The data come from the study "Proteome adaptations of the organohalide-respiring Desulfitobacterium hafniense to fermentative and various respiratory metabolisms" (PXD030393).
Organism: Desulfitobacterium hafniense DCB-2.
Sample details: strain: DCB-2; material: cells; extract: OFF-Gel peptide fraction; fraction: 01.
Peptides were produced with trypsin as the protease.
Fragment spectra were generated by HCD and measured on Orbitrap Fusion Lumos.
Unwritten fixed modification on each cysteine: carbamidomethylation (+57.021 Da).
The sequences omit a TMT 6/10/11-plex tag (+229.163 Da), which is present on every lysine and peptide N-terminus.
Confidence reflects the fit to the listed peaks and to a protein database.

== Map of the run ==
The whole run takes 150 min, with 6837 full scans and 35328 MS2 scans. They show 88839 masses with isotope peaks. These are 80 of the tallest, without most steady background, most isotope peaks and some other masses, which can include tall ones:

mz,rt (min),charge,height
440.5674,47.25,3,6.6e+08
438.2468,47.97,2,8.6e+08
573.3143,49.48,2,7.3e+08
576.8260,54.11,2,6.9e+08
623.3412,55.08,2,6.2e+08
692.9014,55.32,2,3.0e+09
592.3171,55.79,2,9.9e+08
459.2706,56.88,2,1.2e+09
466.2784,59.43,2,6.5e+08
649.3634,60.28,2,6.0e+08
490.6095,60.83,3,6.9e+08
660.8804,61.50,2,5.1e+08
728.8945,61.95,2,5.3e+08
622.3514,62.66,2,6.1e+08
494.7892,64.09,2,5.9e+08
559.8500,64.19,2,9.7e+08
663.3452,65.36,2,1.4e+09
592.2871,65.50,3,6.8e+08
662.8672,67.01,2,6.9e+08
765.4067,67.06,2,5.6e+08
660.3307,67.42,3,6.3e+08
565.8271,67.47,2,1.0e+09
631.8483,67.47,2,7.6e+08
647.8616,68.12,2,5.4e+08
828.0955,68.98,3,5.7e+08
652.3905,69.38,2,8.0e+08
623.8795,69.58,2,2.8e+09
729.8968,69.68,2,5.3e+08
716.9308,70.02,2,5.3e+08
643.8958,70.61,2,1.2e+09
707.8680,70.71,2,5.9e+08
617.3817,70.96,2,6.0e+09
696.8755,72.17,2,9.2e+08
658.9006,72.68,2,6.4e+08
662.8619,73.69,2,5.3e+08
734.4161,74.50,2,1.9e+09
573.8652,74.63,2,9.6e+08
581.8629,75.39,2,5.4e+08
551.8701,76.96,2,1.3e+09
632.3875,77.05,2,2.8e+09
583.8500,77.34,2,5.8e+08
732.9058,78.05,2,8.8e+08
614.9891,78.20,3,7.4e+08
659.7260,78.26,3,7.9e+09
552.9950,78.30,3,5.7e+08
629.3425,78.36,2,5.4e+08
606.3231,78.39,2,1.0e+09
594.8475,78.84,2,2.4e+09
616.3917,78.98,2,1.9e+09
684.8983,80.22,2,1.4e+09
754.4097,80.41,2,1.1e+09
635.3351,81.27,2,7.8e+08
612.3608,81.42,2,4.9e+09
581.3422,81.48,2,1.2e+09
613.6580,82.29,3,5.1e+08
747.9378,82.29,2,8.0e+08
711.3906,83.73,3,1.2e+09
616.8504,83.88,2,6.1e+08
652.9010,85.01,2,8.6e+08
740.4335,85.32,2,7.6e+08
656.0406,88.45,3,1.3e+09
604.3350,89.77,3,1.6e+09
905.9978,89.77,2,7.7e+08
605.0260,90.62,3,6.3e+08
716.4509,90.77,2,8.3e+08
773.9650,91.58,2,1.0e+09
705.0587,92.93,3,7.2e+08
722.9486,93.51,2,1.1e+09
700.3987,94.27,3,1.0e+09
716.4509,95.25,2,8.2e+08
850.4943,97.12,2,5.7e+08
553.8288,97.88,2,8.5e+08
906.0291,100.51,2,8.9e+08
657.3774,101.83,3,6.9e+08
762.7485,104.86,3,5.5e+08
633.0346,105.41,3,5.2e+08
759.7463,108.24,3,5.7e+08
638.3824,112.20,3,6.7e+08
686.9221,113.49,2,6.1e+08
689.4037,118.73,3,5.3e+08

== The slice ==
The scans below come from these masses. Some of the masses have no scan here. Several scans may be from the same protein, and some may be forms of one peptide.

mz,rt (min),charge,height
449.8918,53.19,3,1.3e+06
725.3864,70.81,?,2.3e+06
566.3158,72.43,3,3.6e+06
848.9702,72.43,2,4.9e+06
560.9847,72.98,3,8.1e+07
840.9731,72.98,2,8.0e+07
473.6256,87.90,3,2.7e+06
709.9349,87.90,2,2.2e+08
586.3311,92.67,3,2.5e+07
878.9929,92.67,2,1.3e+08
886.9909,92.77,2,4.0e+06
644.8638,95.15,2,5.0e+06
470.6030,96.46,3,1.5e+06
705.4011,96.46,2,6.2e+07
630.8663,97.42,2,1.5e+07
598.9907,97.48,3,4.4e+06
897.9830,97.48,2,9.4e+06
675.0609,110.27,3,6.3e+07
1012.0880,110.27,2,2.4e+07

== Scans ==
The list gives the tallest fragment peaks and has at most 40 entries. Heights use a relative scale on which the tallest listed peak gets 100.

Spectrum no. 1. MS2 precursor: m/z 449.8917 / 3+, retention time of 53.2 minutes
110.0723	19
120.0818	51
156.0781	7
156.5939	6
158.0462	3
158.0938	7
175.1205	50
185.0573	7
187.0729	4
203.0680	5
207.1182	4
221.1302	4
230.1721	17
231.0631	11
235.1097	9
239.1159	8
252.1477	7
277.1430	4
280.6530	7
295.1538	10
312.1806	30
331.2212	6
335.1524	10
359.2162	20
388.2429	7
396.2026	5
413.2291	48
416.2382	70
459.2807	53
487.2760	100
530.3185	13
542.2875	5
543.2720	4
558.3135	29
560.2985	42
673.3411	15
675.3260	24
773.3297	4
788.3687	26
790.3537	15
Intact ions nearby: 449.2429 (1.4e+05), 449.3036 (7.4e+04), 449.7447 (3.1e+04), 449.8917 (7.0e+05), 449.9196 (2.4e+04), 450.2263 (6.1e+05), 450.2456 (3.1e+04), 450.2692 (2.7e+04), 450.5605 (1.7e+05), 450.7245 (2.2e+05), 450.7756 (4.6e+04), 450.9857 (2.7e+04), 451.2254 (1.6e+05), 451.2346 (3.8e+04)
Top candidate: EGAAN[+0.9840]DFTHR
ID confidence: confident
Runners-up: none found
Source protein: Chaperone protein HtpG (htpG, Q24VT7)
Peak labels:
* 175.12 = y1
* 312.18 = y2
* 156.59 = y2^2+
* 413.23 = y3
* 207.12 = y3^2+
* 560.30 = y4
* 280.65 = y4^2+
* 675.33 = y5
* 790.35 = y6
* 359.22 = b1
* 416.24 = b2
* 487.28 = b3
* 558.31 = b4
* 673.34 = b5
* 788.37 = b6
* 158.09 = y1-NH3
* 295.15 = y2-NH3
* 396.20 = y3-NH3
* 542.29 = y4-H2O
* 543.27 = y4-NH3
* 773.33 = y6-NH3
* 331.22 = a1
* 388.24 = a2
* 459.28 = a3
* 530.32 = a4
* 187.07 = AN[+0.9840] internal
* 203.07 = N[+0.9840]D-CO internal
* 231.06 = N[+0.9840]D internal
* 239.12 = TH internal
* 110.07 = Imm-H
* 120.08 = Imm-F
* 230.17 = intact tag

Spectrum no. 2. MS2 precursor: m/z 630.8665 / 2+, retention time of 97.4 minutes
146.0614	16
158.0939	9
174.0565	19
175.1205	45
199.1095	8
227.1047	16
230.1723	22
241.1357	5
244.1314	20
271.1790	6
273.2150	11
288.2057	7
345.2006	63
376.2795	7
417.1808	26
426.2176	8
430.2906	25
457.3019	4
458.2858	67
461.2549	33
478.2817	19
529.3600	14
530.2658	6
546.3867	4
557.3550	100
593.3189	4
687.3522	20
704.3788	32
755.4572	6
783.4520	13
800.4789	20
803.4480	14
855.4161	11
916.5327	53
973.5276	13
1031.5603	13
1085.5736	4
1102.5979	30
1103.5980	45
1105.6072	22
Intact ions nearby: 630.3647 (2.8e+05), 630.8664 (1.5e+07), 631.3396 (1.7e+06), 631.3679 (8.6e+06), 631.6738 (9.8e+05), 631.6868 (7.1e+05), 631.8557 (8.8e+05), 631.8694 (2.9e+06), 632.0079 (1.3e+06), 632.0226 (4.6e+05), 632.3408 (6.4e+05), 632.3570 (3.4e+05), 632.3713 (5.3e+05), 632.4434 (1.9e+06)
Top candidate: DIVPEW[+3.9949]LR
ID confidence: fairly confident
Runners-up: none found
Source protein: Chaperone protein HtpG (htpG, Q24VT7)
Peak labels:
* 175.12 = y1
* 288.21 = y2
* 478.28 = y3
* 704.38 = y5
* 803.45 = y6
* 916.53 = y7
* 345.20 = b1
* 458.29 = b2
* 557.36 = b3
* 783.45 = b5
* 973.53 = b6
* 158.09 = y1-NH3
* 271.18 = y2-NH3
* 461.25 = y3-NH3
* 687.35 = y5-NH3
* 430.29 = a2
* 529.36 = a3
* 755.46 = a5
* 199.11 = PE-CO internal
* 227.10 = PE internal
* 417.18 = PEW[+3.9949] internal
* 530.27 = PEW[+3.9949]L internal
* 230.17 = intact tag

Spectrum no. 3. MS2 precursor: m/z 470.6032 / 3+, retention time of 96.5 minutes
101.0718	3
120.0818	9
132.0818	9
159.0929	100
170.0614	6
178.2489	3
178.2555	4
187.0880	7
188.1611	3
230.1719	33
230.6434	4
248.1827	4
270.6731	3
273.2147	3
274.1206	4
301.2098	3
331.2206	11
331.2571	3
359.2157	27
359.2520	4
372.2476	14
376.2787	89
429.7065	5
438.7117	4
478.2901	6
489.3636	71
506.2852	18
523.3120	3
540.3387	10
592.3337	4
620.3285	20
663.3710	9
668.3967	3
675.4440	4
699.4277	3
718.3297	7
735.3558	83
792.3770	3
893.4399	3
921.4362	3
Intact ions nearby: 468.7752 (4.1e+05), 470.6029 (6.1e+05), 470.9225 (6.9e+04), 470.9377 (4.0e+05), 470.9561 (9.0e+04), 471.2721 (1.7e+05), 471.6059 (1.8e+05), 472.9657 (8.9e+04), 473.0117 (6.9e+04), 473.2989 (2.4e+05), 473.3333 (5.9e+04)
Top candidate: EFNDWLK
ID confidence: confident
Runners-up: none found
Source protein: Chaperone protein HtpG (htpG, Q24VT7)
Peak labels:
* 376.28 = y1
* 489.36 = y2
* 675.44 = y3
* 359.22 = b1
* 506.29 = b2
* 620.33 = b3
* 735.36 = b4
* 921.44 = b5
* 359.25 = y1-NH3
* 718.33 = b4-NH3
* 331.22 = a1
* 478.29 = a2
* 592.33 = a3
* 893.44 = a5
* 120.08 = Imm-F
* 159.09 = Imm-W
* 230.17 = intact tag

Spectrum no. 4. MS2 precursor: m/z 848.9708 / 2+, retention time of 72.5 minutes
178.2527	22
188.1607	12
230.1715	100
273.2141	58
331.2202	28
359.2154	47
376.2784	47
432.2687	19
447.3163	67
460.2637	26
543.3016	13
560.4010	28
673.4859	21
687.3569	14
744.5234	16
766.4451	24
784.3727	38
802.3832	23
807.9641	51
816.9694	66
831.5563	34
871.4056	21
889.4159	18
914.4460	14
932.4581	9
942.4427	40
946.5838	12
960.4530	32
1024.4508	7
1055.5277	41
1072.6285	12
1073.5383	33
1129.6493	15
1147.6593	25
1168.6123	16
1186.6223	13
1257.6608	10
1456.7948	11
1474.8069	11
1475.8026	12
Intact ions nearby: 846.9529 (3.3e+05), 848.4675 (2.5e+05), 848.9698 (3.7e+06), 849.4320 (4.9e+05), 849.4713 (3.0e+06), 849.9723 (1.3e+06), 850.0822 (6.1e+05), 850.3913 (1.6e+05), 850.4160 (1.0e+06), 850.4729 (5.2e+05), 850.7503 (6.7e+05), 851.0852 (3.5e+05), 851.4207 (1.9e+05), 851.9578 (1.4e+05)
Top candidate: ETM[+31.9898]QDSALIAK
ID confidence: fairly confident
Runners-up: none found
Source protein: Chaperone protein HtpG (htpG, Q24VT7)
Peak labels:
* 376.28 = y1
* 447.32 = y2
* 560.40 = y3
* 673.49 = y4
* 744.52 = y5
* 831.56 = y6
* 946.58 = y7
* 359.22 = b1
* 460.26 = b2
* 1024.45 = b7
* 331.22 = a1
* 432.27 = a2
* 230.17 = intact tag

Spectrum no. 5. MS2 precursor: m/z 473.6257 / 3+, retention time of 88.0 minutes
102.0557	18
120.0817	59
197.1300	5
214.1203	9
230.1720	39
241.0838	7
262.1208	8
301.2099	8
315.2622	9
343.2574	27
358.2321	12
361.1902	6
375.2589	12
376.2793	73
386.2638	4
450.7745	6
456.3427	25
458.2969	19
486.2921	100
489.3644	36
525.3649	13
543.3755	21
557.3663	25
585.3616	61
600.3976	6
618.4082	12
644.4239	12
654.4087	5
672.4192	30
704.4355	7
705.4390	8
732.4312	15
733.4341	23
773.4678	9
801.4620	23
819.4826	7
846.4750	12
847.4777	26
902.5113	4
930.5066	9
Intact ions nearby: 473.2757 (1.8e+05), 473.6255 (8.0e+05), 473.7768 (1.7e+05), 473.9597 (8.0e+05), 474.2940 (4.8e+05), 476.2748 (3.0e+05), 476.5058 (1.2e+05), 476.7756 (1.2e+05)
Top candidate: LLSEEELK
ID confidence: confident
Runners-up: none found
Source protein: Chaperone protein HtpG (htpG, Q24VT7)
Peak labels:
* 376.28 = y1
* 489.36 = y2
* 618.41 = y3
* 343.26 = b1
* 456.34 = b2
* 543.38 = b3
* 672.42 = b4
* 801.46 = b5
* 930.51 = b6
* 600.40 = y3-H2O
* 525.36 = b3-H2O
* 654.41 = b4-H2O
* 315.26 = a1
* 644.42 = a4
* 773.47 = a5
* 902.51 = a6
* 102.06 = Imm-E
* 230.17 = intact tag

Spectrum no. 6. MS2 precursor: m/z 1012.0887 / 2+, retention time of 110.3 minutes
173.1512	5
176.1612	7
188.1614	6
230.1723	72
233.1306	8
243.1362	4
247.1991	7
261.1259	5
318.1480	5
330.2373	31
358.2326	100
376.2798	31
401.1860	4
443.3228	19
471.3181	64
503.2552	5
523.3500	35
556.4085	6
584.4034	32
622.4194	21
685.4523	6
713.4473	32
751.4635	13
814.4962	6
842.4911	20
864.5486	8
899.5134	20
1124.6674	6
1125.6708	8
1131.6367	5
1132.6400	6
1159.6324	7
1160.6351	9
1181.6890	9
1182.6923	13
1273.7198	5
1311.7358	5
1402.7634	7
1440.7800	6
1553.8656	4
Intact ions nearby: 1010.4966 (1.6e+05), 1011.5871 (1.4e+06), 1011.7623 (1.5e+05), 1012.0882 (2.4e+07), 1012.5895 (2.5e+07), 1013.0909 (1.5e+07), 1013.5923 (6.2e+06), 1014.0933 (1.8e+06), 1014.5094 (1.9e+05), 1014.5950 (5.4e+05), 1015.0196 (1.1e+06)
Top candidate: QIIEEGPYLEVFK
ID confidence: confident
Runners-up: none found
Source protein: Chaperone protein HtpG (htpG, Q24VT7)
Peak labels:
* 376.28 = y1
* 523.35 = y2
* 622.42 = y3
* 751.46 = y4
* 864.55 = y5
* 1124.67 = y7
* 1181.69 = y8
* 358.23 = b1
* 471.32 = b2
* 584.40 = b3
* 713.45 = b4
* 842.49 = b5
* 899.51 = b6
* 1159.63 = b8
* 330.24 = a1
* 443.32 = a2
* 556.41 = a3
* 685.45 = a4
* 814.50 = a5
* 1131.64 = a8
* 233.13 = PY-CO internal
* 243.14 = IE internal
* 261.13 = PY internal
* 318.15 = GPY internal
* 503.26 = PYLE internal
* 230.17 = intact tag
* 1132.64 = a8 isotope
* 1160.64 = b8 isotope

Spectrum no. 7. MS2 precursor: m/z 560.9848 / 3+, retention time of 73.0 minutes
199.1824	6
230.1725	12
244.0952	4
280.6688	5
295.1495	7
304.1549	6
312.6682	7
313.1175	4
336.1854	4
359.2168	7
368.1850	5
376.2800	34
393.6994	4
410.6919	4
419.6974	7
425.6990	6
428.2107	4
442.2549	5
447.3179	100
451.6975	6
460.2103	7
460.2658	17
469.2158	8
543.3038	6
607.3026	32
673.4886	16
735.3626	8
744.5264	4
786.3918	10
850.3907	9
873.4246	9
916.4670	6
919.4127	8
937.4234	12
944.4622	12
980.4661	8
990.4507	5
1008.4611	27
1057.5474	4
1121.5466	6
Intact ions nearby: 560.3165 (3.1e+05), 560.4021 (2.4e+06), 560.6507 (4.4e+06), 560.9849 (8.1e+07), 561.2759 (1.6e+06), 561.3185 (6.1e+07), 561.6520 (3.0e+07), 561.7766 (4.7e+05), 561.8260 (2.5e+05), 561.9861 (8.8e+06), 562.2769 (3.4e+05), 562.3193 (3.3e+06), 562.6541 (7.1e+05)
Relative to scan 4, this peptide measures about 15.99 Da lighter. Shared peaks include that scan's b1, b2, y1, y2, y4 and y5. Moved by the same mass: scan 4's b7 to 1008.46.
Top candidate: ETM[+15.9949]QDSALIAK
ID confidence: confident
Runners-up: none found
Source protein: Chaperone protein HtpG (htpG, Q24VT7)
Peak labels:
* 376.28 = y1
* 447.32 = y2
* 673.49 = y4
* 744.53 = y5
* 359.22 = b1
* 460.27 = b2
* 607.30 = b3
* 735.36 = b4
* 850.39 = b5
* 937.42 = b6
* 1008.46 = b7
* 1121.55 = b8
* 442.25 = b2-H2O
* 543.30 = b3-CH4SO
* 786.39 = b5-CH4SO
* 873.42 = b6-CH4SO
* 919.41 = b6-H2O
* 944.46 = b7-CH4SO
* 990.45 = b7-H2O
* 1057.55 = b8-CH4SO
* 980.47 = a7
* 244.10 = QD internal
* 230.17 = intact tag

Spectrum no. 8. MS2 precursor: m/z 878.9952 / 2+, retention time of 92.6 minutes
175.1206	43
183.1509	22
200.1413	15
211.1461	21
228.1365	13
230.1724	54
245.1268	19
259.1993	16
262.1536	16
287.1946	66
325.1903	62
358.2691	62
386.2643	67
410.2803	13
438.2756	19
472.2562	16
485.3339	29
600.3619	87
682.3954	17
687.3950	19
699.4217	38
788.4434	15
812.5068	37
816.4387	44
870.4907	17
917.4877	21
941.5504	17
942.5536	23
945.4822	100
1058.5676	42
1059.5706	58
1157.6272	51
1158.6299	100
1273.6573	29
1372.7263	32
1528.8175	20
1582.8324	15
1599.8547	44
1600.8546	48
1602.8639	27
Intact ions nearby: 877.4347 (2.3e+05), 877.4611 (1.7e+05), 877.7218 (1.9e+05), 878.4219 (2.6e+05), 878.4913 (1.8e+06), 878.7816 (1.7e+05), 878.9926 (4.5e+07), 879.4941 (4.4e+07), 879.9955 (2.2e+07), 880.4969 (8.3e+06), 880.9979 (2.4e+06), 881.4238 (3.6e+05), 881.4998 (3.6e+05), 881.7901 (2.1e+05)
Top candidate: GVVDSEELPLNISR
ID confidence: confident
Runners-up: none found
Source protein: Chaperone protein HtpG (htpG, Q24VT7)
Peak labels:
* 175.12 = y1
* 262.15 = y2
* 699.42 = y6
* 812.51 = y7
* 941.55 = y8
* 1157.63 = y10
* 287.19 = b1
* 386.26 = b2
* 485.33 = b3
* 600.36 = b4
* 687.40 = b5
* 816.44 = b6
* 945.48 = b7
* 1058.57 = b8
* 245.13 = y2-NH3
* 472.26 = y4-NH3
* 682.40 = y6-NH3
* 259.20 = a1
* 358.27 = a2
* 788.44 = a6
* 917.49 = a7
* 183.15 = LP-CO internal
* 200.14 = LN-CO internal
* 211.15 = LP internal
* 228.14 = LN internal
* 325.19 = PLN internal
* 438.28 = LPLN internal
* 230.17 = intact tag

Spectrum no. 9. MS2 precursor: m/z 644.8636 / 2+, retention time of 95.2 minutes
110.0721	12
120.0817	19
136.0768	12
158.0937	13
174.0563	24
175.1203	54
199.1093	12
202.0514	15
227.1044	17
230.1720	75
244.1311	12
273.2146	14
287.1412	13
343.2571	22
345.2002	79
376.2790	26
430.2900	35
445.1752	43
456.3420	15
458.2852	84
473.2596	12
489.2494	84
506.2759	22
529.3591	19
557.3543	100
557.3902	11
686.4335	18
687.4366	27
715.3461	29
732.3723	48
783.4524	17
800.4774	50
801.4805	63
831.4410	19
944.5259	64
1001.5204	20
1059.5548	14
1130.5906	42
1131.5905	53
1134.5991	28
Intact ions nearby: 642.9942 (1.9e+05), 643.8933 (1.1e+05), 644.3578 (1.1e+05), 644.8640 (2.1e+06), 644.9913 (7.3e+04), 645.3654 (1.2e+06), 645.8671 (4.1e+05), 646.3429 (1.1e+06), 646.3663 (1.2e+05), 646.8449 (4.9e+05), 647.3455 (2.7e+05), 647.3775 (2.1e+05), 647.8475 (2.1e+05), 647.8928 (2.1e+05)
Relative to scan 2, this peptide measures about 27.99 Da heavier. The peaks in common include that scan's b1, b2, b3, b5 and y1. Moved by the same mass: scan 2's b6 to 1001.52, y3 to 506.28, y5 to 732.37, y6 to 831.44, y7 to 944.53.
Top candidate: DIVPEW[+31.9898]LR
ID confidence: fairly confident
Runners-up: none found
Source protein: Chaperone protein HtpG (htpG, Q24VT7)
Peak labels:
* 175.12 = y1
* 506.28 = y3
* 732.37 = y5
* 831.44 = y6
* 944.53 = y7
* 345.20 = b1
* 458.29 = b2
* 557.35 = b3
* 783.45 = b5
* 1001.52 = b6
* 158.09 = y1-NH3
* 489.25 = y3-NH3
* 715.35 = y5-NH3
* 430.29 = a2
* 529.36 = a3
* 199.11 = PE-CO internal
* 227.10 = PE internal
* 445.18 = PEW[+31.9898] internal
* 230.17 = intact tag

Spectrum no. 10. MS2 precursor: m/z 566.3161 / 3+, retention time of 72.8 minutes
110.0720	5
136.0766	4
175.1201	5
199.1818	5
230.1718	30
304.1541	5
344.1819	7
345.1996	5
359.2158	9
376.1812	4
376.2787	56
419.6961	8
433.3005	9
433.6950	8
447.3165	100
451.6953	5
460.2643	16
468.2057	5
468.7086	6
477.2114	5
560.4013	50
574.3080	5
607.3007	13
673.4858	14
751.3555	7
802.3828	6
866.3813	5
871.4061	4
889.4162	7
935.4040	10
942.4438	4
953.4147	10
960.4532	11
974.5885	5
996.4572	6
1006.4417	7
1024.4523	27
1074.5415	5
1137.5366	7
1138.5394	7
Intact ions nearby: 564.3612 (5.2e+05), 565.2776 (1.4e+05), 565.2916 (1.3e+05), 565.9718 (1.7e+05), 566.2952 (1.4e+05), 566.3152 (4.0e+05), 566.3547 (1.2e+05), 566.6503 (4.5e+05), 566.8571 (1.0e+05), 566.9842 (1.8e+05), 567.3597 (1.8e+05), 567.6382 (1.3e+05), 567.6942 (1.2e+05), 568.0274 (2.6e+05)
Same neutral mass as scan 4, at another charge and at about the same time. Recurring here: scan 4's b1, b2, b7, y1, y2, y3 and y4.
Top candidate: ETM[+31.9898]QDSALIAK
ID confidence: fairly confident
Runners-up: none found
Source protein: Chaperone protein HtpG (htpG, Q24VT7)
Peak labels:
* 376.28 = y1
* 447.32 = y2
* 560.40 = y3
* 673.49 = y4
* 359.22 = b1
* 460.26 = b2
* 751.36 = b4
* 866.38 = b5
* 953.41 = b6
* 1024.45 = b7
* 1137.54 = b8
* 935.40 = b6-H2O
* 1006.44 = b7-H2O
* 996.46 = a7
* 230.17 = intact tag
* 1138.54 = b8 isotope

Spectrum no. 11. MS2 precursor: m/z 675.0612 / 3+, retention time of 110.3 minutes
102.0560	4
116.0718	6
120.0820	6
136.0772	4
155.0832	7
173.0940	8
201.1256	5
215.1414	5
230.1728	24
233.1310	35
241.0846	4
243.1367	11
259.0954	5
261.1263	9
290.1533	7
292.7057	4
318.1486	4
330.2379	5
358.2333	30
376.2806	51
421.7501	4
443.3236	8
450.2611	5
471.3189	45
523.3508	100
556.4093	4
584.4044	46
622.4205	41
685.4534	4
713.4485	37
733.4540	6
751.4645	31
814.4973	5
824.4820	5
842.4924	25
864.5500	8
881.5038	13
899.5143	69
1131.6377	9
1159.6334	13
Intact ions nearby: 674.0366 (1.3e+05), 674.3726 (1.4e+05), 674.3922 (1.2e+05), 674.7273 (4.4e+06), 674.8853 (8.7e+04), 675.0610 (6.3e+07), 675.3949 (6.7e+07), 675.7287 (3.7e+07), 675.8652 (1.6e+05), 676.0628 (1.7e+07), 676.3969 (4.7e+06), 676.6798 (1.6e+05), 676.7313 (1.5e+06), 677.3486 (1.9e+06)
The same neutral mass as scan 6, at another charge and at about the same time. The peaks in common include that scan's b5, b6, b8, y1, y2, y3, y4 and y5.
Top candidate: QIIEEGPYLEVFK
ID confidence: confident
Runners-up: none found
Source protein: Chaperone protein HtpG (htpG, Q24VT7)
Peak labels:
* 376.28 = y1
* 523.35 = y2
* 622.42 = y3
* 751.46 = y4
* 864.55 = y5
* 358.23 = b1
* 471.32 = b2
* 584.40 = b3
* 713.45 = b4
* 842.49 = b5
* 899.51 = b6
* 1159.63 = b8
* 733.45 = y4-H2O
* 824.48 = b5-H2O
* 881.50 = b6-H2O
* 330.24 = a1
* 443.32 = a2
* 556.41 = a3
* 685.45 = a4
* 814.50 = a5
* 1131.64 = a8
* 155.08 = GP internal
* 215.14 = IE-CO internal
* 233.13 = PY-CO internal
* 241.08 = EE-H2O internal
* 243.14 = IE internal
* 259.10 = EE internal
* 261.13 = PY internal
* 318.15 = GPY internal
* 102.06 = Imm-E
* 120.08 = Imm-F
* 136.08 = Imm-Y
* 230.17 = intact tag

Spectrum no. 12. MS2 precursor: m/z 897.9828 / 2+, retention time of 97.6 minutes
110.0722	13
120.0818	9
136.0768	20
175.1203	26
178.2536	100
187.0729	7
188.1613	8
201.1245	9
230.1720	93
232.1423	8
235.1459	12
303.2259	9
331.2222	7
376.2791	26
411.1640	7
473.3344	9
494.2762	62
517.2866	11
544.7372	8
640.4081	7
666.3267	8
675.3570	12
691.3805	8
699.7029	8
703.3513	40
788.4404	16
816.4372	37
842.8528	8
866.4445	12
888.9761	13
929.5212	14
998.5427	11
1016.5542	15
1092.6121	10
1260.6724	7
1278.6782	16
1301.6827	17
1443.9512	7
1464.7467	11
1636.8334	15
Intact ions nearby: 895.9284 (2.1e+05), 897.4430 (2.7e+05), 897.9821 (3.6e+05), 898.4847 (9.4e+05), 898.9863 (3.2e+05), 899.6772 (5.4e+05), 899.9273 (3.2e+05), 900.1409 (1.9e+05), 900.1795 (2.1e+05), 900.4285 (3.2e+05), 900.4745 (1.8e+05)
Top candidate: TGEGELISLGDYVGR
ID confidence: confident
Runners-up: none found
Source protein: Chaperone protein HtpG (htpG, Q24VT7)
Peak labels:
* 175.12 = y1
* 232.14 = y2
* 494.28 = y4
* 666.33 = y6
* 866.44 = y8
* 1092.61 = y10
* 1278.68 = y12
* 331.22 = b1
* 517.29 = b3
* 703.35 = b5
* 816.44 = b6
* 929.52 = b7
* 1016.55 = b8
* 1301.68 = b11
* 1464.75 = b12
* 1260.67 = y12-H2O
* 998.54 = b8-H2O
* 303.23 = a1
* 675.36 = a5
* 788.44 = a6
* 888.98 = precursor-H2O^2+
* 187.07 = GE internal
* 201.12 = IS internal
* 136.08 = Imm-Y
* 230.17 = intact tag

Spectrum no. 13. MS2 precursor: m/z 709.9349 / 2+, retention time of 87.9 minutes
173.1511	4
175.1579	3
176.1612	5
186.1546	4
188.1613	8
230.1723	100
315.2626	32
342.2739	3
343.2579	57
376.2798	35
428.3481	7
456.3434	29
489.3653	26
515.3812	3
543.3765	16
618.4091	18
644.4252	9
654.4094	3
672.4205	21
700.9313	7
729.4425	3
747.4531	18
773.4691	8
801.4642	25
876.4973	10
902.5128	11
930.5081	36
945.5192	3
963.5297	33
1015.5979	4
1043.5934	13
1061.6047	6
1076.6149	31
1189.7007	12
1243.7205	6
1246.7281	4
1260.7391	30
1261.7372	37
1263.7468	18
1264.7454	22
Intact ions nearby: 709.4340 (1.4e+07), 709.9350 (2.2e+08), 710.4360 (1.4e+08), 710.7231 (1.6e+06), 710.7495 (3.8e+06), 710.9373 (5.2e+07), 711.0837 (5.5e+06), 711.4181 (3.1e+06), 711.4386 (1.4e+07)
Same neutral mass as scan 5, at another charge and at about the same time. Recurring here: that scan's b2, b3, b4, b5, b6, y1, y2 and y3.
Top candidate: LLSEEELK
ID confidence: confident
Runners-up: none found
Source protein: Chaperone protein HtpG (htpG, Q24VT7)
Peak labels:
* 376.28 = y1
* 489.37 = y2
* 618.41 = y3
* 747.45 = y4
* 876.50 = y5
* 963.53 = y6
* 1076.61 = y7
* 343.26 = b1
* 456.34 = b2
* 543.38 = b3
* 672.42 = b4
* 801.46 = b5
* 930.51 = b6
* 1043.59 = b7
* 729.44 = y4-H2O
* 945.52 = y6-H2O
* 654.41 = b4-H2O
* 315.26 = a1
* 428.35 = a2
* 515.38 = a3
* 644.43 = a4
* 773.47 = a5
* 902.51 = a6
* 1015.60 = a7
* 700.93 = precursor-H2O^2+
* 230.17 = intact tag

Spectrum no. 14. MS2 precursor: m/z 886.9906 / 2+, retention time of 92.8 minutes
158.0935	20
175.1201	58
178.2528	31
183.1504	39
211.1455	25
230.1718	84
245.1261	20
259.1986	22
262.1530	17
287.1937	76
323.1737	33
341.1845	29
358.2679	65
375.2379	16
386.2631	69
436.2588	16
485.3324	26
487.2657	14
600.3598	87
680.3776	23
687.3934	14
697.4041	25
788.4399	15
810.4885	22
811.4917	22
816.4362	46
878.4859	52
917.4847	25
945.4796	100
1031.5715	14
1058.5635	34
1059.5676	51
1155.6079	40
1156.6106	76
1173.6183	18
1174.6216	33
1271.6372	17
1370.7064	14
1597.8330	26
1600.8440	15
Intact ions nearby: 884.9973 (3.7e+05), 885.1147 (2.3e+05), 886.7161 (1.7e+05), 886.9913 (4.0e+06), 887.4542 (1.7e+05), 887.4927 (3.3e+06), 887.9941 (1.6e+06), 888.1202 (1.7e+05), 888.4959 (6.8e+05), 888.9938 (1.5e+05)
Compared with scan 8, this peptide measures about 15.99 Da heavier. Shared peaks include that scan's b3, b4, b5, b6, b7, b8, y1 and y2. Shifted by that mass: scan 8's y10 to 1173.62.
Top candidate: GVVDSEELP[+15.9949]LNISR
ID confidence: leaning
Runners-up: none found
Source protein: Chaperone protein HtpG (htpG, Q24VT7), if the peptide is right
Peak labels:
* 175.12 = y1
* 262.15 = y2
* 375.24 = y3
* 1173.62 = y10
* 287.19 = b1
* 386.26 = b2
* 485.33 = b3
* 600.36 = b4
* 687.39 = b5
* 816.44 = b6
* 945.48 = b7
* 1058.56 = b8
* 158.09 = y1-NH3
* 245.13 = y2-NH3
* 697.40 = y6-H2O
* 810.49 = y7-H2O
* 1155.61 = y10-H2O
* 259.20 = a1
* 358.27 = a2
* 788.44 = a6
* 917.48 = a7
* 341.18 = P[+15.9949]LN internal
* 230.17 = intact tag
* 811.49 = y7-H2O isotope

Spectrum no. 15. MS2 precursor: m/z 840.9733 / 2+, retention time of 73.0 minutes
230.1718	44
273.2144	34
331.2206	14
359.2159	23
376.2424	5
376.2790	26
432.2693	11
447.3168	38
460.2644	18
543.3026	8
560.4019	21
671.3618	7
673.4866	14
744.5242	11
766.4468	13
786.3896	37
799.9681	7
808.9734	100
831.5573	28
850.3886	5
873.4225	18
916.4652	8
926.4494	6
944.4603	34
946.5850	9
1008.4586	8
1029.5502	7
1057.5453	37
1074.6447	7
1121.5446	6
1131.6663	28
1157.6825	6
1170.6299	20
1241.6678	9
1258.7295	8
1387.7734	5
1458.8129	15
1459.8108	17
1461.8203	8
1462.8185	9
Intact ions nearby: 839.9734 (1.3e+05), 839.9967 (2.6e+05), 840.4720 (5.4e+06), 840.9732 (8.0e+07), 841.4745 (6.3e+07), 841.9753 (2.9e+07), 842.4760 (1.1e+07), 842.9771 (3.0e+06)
Same neutral mass as scan 7, at another charge and at about the same time. The peaks in common include scan 7's b2, b5, b7, b8, y1, y2, y4 and y5.
Top candidate: ETM[+15.9949]QDSALIAK
ID confidence: confident
Runners-up: none found
Source protein: Chaperone protein HtpG (htpG, Q24VT7)
Peak labels:
* 376.28 = y1
* 447.32 = y2
* 560.40 = y3
* 673.49 = y4
* 744.52 = y5
* 831.56 = y6
* 946.59 = y7
* 1074.64 = y8
* 359.22 = b1
* 460.26 = b2
* 850.39 = b5
* 1008.46 = b7
* 1121.54 = b8
* 1157.68 = y9-CH4SO
* 1258.73 = y10-CH4SO
* 543.30 = b3-CH4SO
* 671.36 = b4-CH4SO
* 786.39 = b5-CH4SO
* 873.42 = b6-CH4SO
* 944.46 = b7-CH4SO
* 1057.55 = b8-CH4SO
* 1170.63 = b9-CH4SO
* 1241.67 = b10-CH4SO
* 331.22 = a1
* 432.27 = a2
* 808.97 = precursor-CH4SO^2+
* 230.17 = intact tag

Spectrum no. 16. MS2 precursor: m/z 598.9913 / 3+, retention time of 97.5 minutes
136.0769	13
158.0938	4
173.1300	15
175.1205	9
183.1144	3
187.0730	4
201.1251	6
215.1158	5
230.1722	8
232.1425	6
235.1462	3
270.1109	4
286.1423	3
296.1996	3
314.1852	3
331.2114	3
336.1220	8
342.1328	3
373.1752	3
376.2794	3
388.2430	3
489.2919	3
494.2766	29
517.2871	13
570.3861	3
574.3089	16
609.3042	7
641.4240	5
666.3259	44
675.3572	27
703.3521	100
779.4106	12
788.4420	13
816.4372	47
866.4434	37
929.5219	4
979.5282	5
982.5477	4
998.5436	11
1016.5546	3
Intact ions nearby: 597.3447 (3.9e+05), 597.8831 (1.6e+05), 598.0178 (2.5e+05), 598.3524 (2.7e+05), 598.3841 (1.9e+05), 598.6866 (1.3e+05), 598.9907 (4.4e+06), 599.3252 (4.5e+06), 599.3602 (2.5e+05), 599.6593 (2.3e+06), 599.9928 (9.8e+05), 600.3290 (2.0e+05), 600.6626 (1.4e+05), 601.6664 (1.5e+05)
The same neutral mass as scan 12, at another charge and at about the same time. Recurring here: that scan's b6, b7, b8, y1, y2, y4, y6 and y8.
Top candidate: TGEGELISLGDYVGR
ID confidence: confident
Runners-up: none found
Source protein: Chaperone protein HtpG (htpG, Q24VT7)
Peak labels:
* 175.12 = y1
* 232.14 = y2
* 331.21 = y3
* 494.28 = y4
* 609.30 = y5
* 666.33 = y6
* 779.41 = y7
* 866.44 = y8
* 979.53 = y9
* 388.24 = b2
* 517.29 = b3
* 574.31 = b4
* 703.35 = b5
* 816.44 = b6
* 929.52 = b7
* 1016.55 = b8
* 158.09 = y1-NH3
* 215.12 = y2-NH3
* 314.19 = y3-NH3
* 998.54 = b8-H2O
* 489.29 = a3
* 675.36 = a5
* 788.44 = a6
* 173.13 = IS-CO internal
* 183.11 = IS-H2O internal
* 187.07 = GE internal
* 201.13 = IS internal
* 286.14 = LGD internal
* 336.12 = GDY internal
* 373.18 = SLGD internal
* 136.08 = Imm-Y
* 230.17 = intact tag

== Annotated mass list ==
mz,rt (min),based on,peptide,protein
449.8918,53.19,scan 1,EGAAN[+0.9840]DFTHR,htpG
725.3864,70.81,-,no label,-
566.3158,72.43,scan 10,ETM[+31.9898]QDSALIAK,htpG
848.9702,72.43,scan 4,ETM[+31.9898]QDSALIAK,htpG
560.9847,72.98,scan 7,ETM[+15.9949]QDSALIAK,htpG
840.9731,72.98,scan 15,ETM[+15.9949]QDSALIAK,htpG
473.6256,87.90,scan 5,LLSEEELK,htpG
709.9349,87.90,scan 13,LLSEEELK,htpG
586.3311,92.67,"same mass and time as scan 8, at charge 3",GVVDSEELPLNISR,htpG
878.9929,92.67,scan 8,GVVDSEELPLNISR,htpG
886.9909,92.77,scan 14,GVVDSEELP[+15.9949]LNISR (uncertain),"htpG, if the peptide is right"
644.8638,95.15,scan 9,DIVPEW[+31.9898]LR,htpG
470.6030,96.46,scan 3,EFNDWLK,htpG
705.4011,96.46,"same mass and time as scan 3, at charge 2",EFNDWLK,htpG
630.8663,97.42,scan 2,DIVPEW[+3.9949]LR,htpG
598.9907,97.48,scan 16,TGEGELISLGDYVGR,htpG
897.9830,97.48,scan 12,TGEGELISLGDYVGR,htpG
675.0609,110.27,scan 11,QIIEEGPYLEVFK,htpG
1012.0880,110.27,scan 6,QIIEEGPYLEVFK,htpG

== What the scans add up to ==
- Scans 1, 2, 3, 4, 5, 6, 7, 8, 9, 10, 11, 12, 13, 15 and 16: 8 peptides of Chaperone protein HtpG (htpG, Q24VT7). These scans cover residues 300-307, 311-335, 372-381, 395-409, 426-438 and 489-503 of its 614 residues. Scan 14 may belong here too.